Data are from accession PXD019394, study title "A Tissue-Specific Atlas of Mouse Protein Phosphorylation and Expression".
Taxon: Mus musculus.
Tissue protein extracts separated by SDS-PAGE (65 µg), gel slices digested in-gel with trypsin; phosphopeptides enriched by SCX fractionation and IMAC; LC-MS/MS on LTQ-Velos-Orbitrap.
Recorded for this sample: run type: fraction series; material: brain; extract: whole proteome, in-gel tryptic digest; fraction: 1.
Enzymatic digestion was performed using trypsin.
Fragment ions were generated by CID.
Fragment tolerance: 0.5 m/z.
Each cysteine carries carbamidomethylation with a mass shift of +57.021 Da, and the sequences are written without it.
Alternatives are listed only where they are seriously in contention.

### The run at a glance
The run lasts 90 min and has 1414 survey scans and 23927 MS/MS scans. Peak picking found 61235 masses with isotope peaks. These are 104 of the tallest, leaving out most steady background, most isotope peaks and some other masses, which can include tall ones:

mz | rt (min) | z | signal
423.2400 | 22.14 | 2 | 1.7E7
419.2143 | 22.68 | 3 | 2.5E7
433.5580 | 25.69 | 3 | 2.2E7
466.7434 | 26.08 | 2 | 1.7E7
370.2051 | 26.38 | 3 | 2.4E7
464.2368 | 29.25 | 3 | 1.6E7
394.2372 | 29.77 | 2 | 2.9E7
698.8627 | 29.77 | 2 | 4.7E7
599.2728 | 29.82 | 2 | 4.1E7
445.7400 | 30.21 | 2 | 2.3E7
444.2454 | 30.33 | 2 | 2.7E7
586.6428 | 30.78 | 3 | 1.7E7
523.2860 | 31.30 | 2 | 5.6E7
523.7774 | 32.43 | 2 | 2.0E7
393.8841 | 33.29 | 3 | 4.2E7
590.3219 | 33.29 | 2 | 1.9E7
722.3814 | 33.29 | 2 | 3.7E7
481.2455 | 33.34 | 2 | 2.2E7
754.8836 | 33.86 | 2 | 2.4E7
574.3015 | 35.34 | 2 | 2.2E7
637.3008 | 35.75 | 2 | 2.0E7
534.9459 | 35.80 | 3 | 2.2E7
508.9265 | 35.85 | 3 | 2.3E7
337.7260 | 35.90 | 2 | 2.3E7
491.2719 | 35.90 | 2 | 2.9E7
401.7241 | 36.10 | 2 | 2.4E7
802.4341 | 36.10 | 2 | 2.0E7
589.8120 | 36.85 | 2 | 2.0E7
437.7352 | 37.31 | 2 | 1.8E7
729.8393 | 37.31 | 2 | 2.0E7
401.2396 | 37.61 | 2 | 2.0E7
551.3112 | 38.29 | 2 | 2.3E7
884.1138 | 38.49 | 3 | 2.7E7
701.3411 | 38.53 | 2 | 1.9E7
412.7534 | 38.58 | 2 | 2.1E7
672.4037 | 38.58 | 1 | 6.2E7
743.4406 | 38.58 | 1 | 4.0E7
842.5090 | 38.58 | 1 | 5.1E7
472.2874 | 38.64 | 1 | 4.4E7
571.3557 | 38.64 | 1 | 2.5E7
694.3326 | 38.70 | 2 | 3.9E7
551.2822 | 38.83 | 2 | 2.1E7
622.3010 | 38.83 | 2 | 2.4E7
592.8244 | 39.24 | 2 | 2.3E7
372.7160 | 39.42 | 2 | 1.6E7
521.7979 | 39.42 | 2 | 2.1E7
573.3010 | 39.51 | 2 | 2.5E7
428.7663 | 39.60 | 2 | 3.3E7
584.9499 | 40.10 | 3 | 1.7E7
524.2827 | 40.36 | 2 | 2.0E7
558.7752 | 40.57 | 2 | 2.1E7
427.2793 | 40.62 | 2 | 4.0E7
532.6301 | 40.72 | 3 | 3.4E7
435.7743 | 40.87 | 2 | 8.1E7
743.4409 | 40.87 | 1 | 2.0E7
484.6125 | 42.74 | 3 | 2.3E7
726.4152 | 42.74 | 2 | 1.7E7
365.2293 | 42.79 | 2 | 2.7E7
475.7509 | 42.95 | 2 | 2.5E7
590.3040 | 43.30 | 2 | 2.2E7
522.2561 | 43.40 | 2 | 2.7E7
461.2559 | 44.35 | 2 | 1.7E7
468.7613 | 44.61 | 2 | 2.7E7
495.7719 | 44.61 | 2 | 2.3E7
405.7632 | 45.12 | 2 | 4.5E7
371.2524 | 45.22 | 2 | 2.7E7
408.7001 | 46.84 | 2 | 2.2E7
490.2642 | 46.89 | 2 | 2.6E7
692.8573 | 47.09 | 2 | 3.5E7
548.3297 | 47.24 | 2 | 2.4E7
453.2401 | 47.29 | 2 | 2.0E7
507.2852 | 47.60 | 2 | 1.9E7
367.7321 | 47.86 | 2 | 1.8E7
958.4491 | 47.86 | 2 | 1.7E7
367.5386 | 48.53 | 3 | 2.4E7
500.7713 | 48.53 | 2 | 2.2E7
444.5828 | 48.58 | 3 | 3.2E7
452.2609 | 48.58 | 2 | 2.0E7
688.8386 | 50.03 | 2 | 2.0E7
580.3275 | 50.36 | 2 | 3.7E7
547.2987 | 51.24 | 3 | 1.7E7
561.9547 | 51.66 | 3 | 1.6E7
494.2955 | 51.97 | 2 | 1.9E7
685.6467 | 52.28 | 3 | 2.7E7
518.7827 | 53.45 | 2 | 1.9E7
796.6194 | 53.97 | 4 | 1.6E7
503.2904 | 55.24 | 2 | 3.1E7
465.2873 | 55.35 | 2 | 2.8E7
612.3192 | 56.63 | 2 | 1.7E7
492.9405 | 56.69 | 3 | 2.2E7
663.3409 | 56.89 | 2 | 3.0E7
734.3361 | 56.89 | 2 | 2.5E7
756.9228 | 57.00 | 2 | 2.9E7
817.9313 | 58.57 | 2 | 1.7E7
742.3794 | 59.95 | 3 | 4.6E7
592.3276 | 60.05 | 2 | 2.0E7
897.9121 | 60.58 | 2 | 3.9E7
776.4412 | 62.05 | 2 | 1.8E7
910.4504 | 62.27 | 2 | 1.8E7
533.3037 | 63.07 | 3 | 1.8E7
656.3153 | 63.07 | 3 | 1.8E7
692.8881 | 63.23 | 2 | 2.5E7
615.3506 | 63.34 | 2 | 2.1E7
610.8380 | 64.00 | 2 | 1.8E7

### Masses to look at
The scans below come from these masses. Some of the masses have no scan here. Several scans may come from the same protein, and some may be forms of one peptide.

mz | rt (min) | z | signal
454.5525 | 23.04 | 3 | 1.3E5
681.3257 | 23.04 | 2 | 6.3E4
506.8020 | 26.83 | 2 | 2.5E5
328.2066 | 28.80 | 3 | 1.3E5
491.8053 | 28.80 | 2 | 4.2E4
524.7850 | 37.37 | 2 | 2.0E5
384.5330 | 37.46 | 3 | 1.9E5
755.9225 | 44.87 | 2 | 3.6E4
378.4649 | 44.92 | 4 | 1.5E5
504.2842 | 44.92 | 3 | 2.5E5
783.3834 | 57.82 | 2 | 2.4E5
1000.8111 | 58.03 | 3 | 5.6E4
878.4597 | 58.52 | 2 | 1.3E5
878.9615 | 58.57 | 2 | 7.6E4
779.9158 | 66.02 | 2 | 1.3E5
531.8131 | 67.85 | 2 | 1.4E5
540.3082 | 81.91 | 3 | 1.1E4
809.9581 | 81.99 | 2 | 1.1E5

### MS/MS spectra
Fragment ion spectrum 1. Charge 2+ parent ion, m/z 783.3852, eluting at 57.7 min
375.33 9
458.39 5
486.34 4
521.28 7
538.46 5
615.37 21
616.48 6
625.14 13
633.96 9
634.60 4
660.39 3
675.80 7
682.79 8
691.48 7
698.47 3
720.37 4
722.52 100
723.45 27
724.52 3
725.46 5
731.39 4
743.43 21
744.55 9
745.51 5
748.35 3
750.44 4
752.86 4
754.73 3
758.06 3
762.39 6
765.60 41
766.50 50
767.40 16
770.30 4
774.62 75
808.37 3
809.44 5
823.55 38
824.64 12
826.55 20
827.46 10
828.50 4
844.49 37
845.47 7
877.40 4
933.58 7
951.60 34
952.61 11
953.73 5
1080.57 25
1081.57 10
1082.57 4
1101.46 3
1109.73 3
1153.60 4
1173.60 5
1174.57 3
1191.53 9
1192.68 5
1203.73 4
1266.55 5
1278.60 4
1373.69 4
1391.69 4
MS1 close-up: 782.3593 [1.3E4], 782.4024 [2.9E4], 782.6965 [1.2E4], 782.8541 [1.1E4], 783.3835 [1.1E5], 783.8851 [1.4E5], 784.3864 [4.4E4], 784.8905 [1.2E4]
Ion assignments: {"y3": 375.33, "a4": 458.39, "b4": 486.34, "y4-NH3": 521.28, "y4": 538.46, "b5": 615.37, "b5 isotope": 616.48, "y10-H2O 2+": 625.14, "y10 2+": 633.96, "y11 2+": 691.48, "y6": 722.52, "y6 isotope": 723.45, "b6-H2O": 725.46, "b6": 743.43, "b6 isotope": 744.55, "parent-H2O 2+": 774.62, "y7": 823.55, "y7 isotope": 824.64, "b7-H2O": 826.55, "b7": 844.49, "b7 isotope": 845.47, "y8-H2O": 933.58, "y8": 951.60, "y8 isotope": 952.61, "y9": 1080.57, "y9 isotope": 1081.57, "b10-H2O": 1173.60, "b10": 1191.53, "b10 isotope": 1192.68, "b11": 1278.60, "b12-H2O": 1373.69, "b12": 1391.69}
Call: ALDWEQTPSYSLR
How sure: 0.99

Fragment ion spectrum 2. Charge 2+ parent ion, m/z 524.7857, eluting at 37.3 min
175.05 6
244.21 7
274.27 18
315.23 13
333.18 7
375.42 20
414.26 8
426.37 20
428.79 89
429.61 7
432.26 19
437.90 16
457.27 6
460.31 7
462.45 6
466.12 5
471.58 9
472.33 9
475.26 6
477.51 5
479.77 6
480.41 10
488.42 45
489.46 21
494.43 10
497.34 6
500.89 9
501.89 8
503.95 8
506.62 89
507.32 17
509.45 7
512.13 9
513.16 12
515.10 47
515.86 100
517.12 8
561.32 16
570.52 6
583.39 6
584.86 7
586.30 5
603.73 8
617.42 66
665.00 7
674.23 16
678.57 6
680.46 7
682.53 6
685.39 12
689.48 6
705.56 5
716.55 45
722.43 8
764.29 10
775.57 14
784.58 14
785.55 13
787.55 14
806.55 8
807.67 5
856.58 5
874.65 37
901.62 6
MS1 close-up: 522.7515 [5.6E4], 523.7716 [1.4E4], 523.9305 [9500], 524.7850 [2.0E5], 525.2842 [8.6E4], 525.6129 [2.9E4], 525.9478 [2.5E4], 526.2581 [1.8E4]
Ion assignments: {"b3-H2O": 244.21, "y2": 274.27, "b4-H2O": 315.23, "b4": 333.18, "y3": 375.42, "b5-H2O": 414.26, "y8-H2O 2+": 428.79, "b5": 432.26, "y8 2+": 437.90, "y4": 488.42, "parent-H2O 2+": 515.86, "b6": 561.32, "y5": 617.42, "y6": 716.55, "b8": 775.57, "y7": 787.55, "y8": 874.65}
Call: SSSAVELTVR
How sure: 0.99

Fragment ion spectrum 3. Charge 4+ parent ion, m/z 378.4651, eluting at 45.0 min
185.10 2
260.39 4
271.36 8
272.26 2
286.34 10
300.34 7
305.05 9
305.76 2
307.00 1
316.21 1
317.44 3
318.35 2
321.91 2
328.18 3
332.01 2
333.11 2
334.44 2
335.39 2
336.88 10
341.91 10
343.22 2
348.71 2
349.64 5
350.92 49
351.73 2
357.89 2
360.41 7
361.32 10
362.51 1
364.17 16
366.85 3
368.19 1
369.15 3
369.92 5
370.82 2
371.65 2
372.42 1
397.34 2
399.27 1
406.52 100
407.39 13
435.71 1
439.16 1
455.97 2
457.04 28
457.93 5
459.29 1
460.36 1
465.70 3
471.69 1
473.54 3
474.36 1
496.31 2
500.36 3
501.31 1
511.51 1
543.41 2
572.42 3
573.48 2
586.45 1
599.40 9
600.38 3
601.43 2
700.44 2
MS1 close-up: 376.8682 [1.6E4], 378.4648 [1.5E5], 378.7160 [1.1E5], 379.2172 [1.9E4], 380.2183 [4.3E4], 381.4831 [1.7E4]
Ion assignments: {"y2": 260.39, "y7 3+": 271.36, "b5 2+": 300.34, "y8 3+": 305.05, "b6-H2O 2+": 341.91, "b6 2+": 350.92, "y7 2+": 406.52, "y8 2+": 457.04, "b9 2+": 496.31, "b4": 500.36, "b4 isotope": 501.31, "b5": 599.40, "b5 isotope": 600.38, "b6": 700.44}
Call: VREDVTPGHFILK
How sure: 0.99

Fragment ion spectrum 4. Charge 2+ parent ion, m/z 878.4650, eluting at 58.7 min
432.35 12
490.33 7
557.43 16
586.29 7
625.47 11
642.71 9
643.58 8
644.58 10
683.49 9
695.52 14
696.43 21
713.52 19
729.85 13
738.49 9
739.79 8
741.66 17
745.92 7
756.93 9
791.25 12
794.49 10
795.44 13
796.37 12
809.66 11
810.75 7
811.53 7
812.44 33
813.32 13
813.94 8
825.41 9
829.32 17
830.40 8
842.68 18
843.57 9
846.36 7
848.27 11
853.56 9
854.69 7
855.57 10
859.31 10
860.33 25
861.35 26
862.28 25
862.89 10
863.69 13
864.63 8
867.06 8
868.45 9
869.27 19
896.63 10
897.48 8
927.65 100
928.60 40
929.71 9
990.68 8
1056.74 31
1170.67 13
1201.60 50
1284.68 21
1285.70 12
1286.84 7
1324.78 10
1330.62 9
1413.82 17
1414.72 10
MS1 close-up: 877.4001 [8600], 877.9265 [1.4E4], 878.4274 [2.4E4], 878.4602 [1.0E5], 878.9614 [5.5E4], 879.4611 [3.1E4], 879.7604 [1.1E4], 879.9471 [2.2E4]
Ion assignments: {"y4": 432.35, "b6": 586.29, "y6": 644.58, "y14 2+": 756.93, "b8-NH3": 812.44, "b8-NH3 isotope": 813.32, "b8": 829.32, "b8 isotope": 830.40, "y9": 927.65, "y9 isotope": 928.60, "y10": 1056.74, "y11": 1170.67, "y12": 1284.68, "y12 isotope": 1285.70, "b13": 1324.78, "y13": 1413.82, "y13 isotope": 1414.72}
Call: GSVVENNEPGELVATLK
How sure: 0.90

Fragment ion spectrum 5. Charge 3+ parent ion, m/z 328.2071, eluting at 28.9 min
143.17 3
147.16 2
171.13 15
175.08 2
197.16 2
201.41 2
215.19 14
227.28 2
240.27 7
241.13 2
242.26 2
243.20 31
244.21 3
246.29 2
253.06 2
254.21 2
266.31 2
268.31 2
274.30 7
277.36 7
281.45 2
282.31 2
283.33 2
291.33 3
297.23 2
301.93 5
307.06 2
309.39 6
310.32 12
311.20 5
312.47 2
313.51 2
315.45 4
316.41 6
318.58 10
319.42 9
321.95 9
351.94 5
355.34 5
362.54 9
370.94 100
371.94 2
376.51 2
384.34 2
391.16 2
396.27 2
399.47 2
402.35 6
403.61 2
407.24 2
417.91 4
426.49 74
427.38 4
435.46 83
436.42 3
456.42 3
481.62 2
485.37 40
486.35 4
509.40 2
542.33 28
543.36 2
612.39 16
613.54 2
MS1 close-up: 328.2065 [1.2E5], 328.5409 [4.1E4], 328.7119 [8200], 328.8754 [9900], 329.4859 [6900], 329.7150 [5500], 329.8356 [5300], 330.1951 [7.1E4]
Ion assignments: {"y1": 175.08, "a2": 215.19, "b2": 243.20, "y2": 274.30, "b5 2+": 291.33, "b6 2+": 355.34, "y6 2+": 370.94, "y3": 402.35, "y7-H2O 2+": 426.49, "y7 2+": 435.46, "y5": 612.39, "y5 isotope": 613.54}
Call: LEKPLQVR
How sure: 0.95

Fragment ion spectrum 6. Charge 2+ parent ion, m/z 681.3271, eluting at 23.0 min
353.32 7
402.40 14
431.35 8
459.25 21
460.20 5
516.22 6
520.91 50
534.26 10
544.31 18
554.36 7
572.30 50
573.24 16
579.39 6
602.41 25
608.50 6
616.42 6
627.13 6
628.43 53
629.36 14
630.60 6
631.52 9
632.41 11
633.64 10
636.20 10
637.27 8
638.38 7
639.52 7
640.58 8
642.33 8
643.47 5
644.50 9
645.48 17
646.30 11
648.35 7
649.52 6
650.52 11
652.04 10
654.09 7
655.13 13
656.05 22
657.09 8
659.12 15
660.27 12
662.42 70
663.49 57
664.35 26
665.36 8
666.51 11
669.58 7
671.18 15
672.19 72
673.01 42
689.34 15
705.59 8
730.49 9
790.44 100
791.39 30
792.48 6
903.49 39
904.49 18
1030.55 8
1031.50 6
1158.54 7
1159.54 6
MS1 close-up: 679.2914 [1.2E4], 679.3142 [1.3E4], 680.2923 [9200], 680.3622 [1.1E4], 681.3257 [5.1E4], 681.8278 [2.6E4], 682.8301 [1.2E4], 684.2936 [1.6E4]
Ion assignments: {"b4": 459.25, "b4 isotope": 460.20, "y10 2+": 520.91, "a5": 544.31, "b5-H2O": 554.36, "b5": 572.30, "b5 isotope": 573.24, "y11 2+": 602.41, "y6": 632.41, "parent-H2O 2+": 672.19, "y7": 689.34, "b7": 730.49, "y8": 790.44, "y8 isotope": 791.39, "y9": 903.49, "y9 isotope": 904.49, "b10": 1030.55, "b10 isotope": 1031.50, "b11": 1158.54, "b11 isotope": 1159.54}
Call: TGYHITGGNEQGK
How sure: 0.99

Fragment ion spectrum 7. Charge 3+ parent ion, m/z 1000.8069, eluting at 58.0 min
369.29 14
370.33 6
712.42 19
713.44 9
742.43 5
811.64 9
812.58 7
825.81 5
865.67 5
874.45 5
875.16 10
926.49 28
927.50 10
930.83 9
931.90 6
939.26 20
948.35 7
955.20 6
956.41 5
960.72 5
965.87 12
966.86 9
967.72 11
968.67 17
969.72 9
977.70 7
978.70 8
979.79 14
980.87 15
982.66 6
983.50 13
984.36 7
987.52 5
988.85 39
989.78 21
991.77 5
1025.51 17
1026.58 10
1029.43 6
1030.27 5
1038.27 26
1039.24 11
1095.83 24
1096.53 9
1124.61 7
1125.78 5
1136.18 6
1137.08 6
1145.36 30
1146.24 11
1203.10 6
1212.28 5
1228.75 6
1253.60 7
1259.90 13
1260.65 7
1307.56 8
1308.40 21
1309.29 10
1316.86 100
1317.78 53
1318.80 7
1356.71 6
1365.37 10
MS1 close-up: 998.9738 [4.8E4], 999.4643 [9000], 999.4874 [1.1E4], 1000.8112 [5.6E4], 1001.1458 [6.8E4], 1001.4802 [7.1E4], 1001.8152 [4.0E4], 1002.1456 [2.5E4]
Ion assignments: {"y3": 369.29, "y6": 712.42, "y6 isotope": 713.44, "y7": 811.64, "b17 2+": 874.45, "y8": 926.49, "y8 isotope": 927.50, "b18 2+": 939.26, "b19-H2O 2+": 979.79, "b10-NH3": 987.52, "b19 2+": 988.85, "y9": 1025.51, "y9 isotope": 1026.58, "b20 2+": 1038.27, "b21 2+": 1095.83, "y10": 1124.61, "y10 isotope": 1125.78, "b22-H2O 2+": 1136.18, "b22 2+": 1145.36, "y22-H2O 2+": 1212.28, "y11": 1253.60, "b24 2+": 1259.90, "b25-H2O 2+": 1307.56, "b25 2+": 1316.86, "b26 2+": 1365.37}
Call: ATDSGQPPLHEDTEVAVEVVDVNDNPPR
How sure: 0.90

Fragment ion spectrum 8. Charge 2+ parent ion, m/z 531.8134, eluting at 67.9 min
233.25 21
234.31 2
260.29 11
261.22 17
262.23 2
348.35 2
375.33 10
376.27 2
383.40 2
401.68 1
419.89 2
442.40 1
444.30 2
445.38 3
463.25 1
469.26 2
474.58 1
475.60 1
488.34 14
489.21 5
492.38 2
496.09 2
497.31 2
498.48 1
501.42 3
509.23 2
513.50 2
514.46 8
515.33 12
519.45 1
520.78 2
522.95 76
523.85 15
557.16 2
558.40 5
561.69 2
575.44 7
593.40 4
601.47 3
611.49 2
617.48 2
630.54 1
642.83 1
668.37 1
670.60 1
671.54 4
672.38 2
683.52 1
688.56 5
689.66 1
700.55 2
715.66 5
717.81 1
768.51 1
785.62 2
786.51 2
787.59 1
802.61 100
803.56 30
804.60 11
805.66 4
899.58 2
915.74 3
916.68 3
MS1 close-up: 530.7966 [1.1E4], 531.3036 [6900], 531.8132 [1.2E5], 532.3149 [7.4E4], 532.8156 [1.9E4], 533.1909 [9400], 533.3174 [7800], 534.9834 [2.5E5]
Ion assignments: {"a2": 233.25, "y2": 260.29, "b2": 261.22, "b3": 348.35, "y3": 375.33, "y3 isotope": 376.27, "b4-H2O": 444.30, "b4-NH3": 445.38, "y4": 488.34, "y4 isotope": 489.21, "parent-H2O 2+": 522.95, "b5-NH3": 558.40, "b5": 575.44, "y5": 601.47, "b6-NH3": 671.54, "b6-NH3 isotope": 672.38, "b6": 688.56, "b6 isotope": 689.66, "y6": 715.66, "y7": 802.61, "b7": 803.56, "b7 isotope": 804.60, "y8": 915.74, "b8": 916.68}
Call: FLSNILDIK
How sure: 0.99

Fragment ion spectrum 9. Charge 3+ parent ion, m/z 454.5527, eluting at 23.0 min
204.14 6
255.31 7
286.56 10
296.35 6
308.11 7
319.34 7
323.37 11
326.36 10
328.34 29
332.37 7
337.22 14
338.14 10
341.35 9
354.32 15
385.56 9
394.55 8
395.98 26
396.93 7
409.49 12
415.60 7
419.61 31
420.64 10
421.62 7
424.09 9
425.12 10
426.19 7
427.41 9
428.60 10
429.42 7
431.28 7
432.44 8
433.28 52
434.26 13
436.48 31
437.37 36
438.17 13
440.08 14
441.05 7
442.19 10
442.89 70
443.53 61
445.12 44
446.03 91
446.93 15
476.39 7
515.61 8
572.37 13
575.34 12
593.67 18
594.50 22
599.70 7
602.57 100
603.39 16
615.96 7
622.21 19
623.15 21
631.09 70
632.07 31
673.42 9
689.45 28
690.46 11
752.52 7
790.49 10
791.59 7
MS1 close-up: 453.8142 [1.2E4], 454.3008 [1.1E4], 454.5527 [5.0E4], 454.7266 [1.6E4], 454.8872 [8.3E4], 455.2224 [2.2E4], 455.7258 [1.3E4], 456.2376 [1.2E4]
Same neutral mass as scan 6, at another charge and at about the same time. Shared peaks include scan 6's b5, y7, y8 and y11 2+.
Ion assignments: {"y2": 204.14, "b6-H2O 2+": 328.34, "y3": 332.37, "b6 2+": 337.22, "b8 2+": 394.55, "y8 2+": 395.98, "a4": 431.28, "b5": 572.37, "y5": 575.34, "y11 2+": 602.57, "y12 2+": 631.09, "b6": 673.42, "y7": 689.45, "y7 isotope": 690.46, "y8": 790.49, "y8 isotope": 791.59}
Call: TGYHITGGNEQGK
How sure: 0.99

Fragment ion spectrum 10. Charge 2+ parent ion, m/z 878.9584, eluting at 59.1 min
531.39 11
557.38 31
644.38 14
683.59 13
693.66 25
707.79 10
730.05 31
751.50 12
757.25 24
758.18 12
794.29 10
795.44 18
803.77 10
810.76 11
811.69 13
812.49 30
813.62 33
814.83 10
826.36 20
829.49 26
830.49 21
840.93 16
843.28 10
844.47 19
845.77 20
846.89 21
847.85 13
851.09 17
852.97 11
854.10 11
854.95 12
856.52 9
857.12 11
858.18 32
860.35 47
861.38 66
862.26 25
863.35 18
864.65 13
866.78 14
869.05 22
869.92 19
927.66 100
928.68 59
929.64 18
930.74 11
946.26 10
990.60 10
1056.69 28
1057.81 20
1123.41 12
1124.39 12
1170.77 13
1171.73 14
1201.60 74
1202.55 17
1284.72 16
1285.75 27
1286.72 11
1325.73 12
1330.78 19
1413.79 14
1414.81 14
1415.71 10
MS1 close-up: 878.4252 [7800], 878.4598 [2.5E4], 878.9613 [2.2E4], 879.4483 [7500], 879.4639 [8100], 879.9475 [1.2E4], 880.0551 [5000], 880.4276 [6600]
Ion assignments: {"y5": 531.39, "y6": 644.38, "y14 2+": 757.25, "b8-NH3 or y8-H2O": 812.49, "b8": 829.49, "y9": 927.66, "y9 isotope": 928.68, "y10": 1056.69, "y10 isotope": 1057.81, "y11": 1170.77, "y12": 1284.72, "y13": 1413.79, "y13 isotope": 1414.81}
Call: GSVVENNEPGELVATLK with an M+1 precursor
How sure: 0.90

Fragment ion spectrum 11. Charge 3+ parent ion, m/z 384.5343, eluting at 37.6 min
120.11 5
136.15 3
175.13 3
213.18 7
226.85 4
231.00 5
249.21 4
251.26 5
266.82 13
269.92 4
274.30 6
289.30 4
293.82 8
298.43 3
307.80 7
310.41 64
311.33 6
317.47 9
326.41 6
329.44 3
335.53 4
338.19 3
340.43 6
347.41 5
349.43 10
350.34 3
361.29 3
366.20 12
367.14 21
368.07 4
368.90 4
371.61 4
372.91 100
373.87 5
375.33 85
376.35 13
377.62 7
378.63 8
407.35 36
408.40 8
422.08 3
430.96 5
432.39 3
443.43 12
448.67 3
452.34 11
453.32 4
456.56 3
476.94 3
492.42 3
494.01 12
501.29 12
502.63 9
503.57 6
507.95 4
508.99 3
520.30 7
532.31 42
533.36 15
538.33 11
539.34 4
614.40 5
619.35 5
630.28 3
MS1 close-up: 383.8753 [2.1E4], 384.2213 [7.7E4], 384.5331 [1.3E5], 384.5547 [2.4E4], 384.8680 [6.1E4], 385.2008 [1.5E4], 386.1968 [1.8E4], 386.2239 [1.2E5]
Ion assignments: {"imm. Y": 136.15, "y1": 175.13, "b2": 249.21, "y2": 274.30, "y5-H2O 2+": 317.47, "y3": 375.33, "y3 isotope": 376.35, "y7-H2O 2+": 443.43, "y7 2+": 452.34, "y8-H2O 2+": 494.01, "b4": 501.29, "y8 2+": 502.63, "y4": 538.33, "y4 isotope": 539.34, "b5": 614.40}
Call: FTHDLYTVR
How sure: 0.99

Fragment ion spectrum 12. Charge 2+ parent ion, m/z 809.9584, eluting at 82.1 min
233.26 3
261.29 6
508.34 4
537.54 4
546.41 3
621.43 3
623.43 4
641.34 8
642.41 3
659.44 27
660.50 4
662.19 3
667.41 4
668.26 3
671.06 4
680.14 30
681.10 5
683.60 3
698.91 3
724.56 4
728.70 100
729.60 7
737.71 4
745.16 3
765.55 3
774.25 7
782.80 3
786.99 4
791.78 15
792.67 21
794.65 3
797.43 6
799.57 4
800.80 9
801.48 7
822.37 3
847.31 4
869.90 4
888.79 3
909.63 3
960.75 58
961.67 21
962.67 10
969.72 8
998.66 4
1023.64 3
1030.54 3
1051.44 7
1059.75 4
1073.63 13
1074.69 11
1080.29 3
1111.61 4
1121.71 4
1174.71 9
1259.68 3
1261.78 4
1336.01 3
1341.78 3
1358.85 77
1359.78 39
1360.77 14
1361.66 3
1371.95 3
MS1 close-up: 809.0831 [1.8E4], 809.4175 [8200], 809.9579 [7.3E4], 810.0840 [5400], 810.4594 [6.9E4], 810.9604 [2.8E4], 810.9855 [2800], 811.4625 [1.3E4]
Ion assignments: {"a2": 233.26, "b2": 261.29, "y4": 508.34, "y9 2+": 537.54, "b5": 546.41, "y5": 621.43, "b6-H2O": 641.34, "b6-H2O isotope": 642.41, "b6": 659.44, "b6 isotope": 660.50, "y12 2+": 680.14, "y13 2+": 728.70, "parent-H2O 2+": 800.80, "y8": 960.75, "y8 isotope": 961.67, "b9": 998.66, "y9": 1073.63, "y9 isotope": 1074.69, "b10": 1111.61, "y10": 1174.71, "y11": 1261.78, "y12-NH3": 1341.78, "y12": 1358.85, "y12 isotope": 1359.78, "b12": 1371.95}
Call: YPPSTLPLEIFITK
How sure: 0.99

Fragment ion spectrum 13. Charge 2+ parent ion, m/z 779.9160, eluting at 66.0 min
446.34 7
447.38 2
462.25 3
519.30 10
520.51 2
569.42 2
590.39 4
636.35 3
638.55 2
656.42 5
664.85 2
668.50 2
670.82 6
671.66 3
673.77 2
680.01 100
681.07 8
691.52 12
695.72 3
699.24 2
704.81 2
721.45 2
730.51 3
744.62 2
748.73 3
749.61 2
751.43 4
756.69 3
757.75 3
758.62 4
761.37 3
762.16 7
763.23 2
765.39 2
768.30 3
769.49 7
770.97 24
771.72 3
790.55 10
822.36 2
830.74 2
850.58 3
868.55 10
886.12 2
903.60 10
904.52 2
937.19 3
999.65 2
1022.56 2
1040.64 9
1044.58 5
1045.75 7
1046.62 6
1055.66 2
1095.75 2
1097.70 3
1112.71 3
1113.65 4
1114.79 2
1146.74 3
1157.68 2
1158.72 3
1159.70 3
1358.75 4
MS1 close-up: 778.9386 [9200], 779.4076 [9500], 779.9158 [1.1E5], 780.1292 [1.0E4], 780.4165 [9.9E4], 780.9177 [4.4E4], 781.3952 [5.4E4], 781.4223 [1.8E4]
Ion assignments: {"y4": 462.25, "y5": 519.30, "y6": 590.39, "b6": 656.42, "y13 2+": 680.01, "y7": 691.52, "y14 2+": 730.51, "b7-H2O": 751.43, "b7": 769.49, "parent-H2O 2+": 770.97, "y8": 790.55, "b8-H2O": 850.58, "b8": 868.55, "y9": 903.60, "y9 isotope": 904.52, "b10-H2O": 1022.56, "b10": 1040.64, "b11": 1097.70, "y11": 1146.74, "y13": 1358.75}
Call: VTPDGWLVTAGSLSR
How sure: 0.99

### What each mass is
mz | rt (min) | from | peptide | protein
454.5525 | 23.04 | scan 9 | TGYHITGGNEQGK | Fat2
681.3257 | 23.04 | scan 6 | TGYHITGGNEQGK | Fat2
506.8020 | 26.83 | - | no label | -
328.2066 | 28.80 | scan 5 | LEKPLQVR | Fat2
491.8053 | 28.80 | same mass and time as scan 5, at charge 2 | LEKPLQVR | Fat2
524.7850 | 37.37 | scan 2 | SSSAVELTVR | Fat2
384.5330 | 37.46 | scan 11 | FTHDLYTVR | Fat2
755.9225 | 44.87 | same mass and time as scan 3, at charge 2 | VREDVTPGHFILK | Fat2
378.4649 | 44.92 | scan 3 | VREDVTPGHFILK | Fat2
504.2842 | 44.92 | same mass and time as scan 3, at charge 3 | VREDVTPGHFILK | Fat2
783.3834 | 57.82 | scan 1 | ALDWEQTPSYSLR | Fat2
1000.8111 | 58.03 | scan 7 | ATDSGQPPLHEDTEVAVEVVDVNDNPPR | Fat2
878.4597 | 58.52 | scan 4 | GSVVENNEPGELVATLK | Fat2
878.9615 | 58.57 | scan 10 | GSVVENNEPGELVATLK with an M+1 precursor | Fat2
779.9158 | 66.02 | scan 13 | VTPDGWLVTAGSLSR | Fat2
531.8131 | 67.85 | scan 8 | FLSNILDIK | Fat2
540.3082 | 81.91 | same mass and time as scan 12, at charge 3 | YPPSTLPLEIFITK | Fat2
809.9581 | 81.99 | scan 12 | YPPSTLPLEIFITK | Fat2

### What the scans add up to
- Scans 1, 2, 3, 4, 5, 6, 7, 8, 9, 10, 11, 12 and 13: 11 peptides of Protocadherin Fat 2 (Fat2, Q5F226). These scans cover residues 2915-2931, 3022-3034, 3173-3190, 3253-3265, 3323-3331, 3385-3397, 3400-3427, 3479-3493, 3529-3542 and 3656-3664 of its 4351 residues.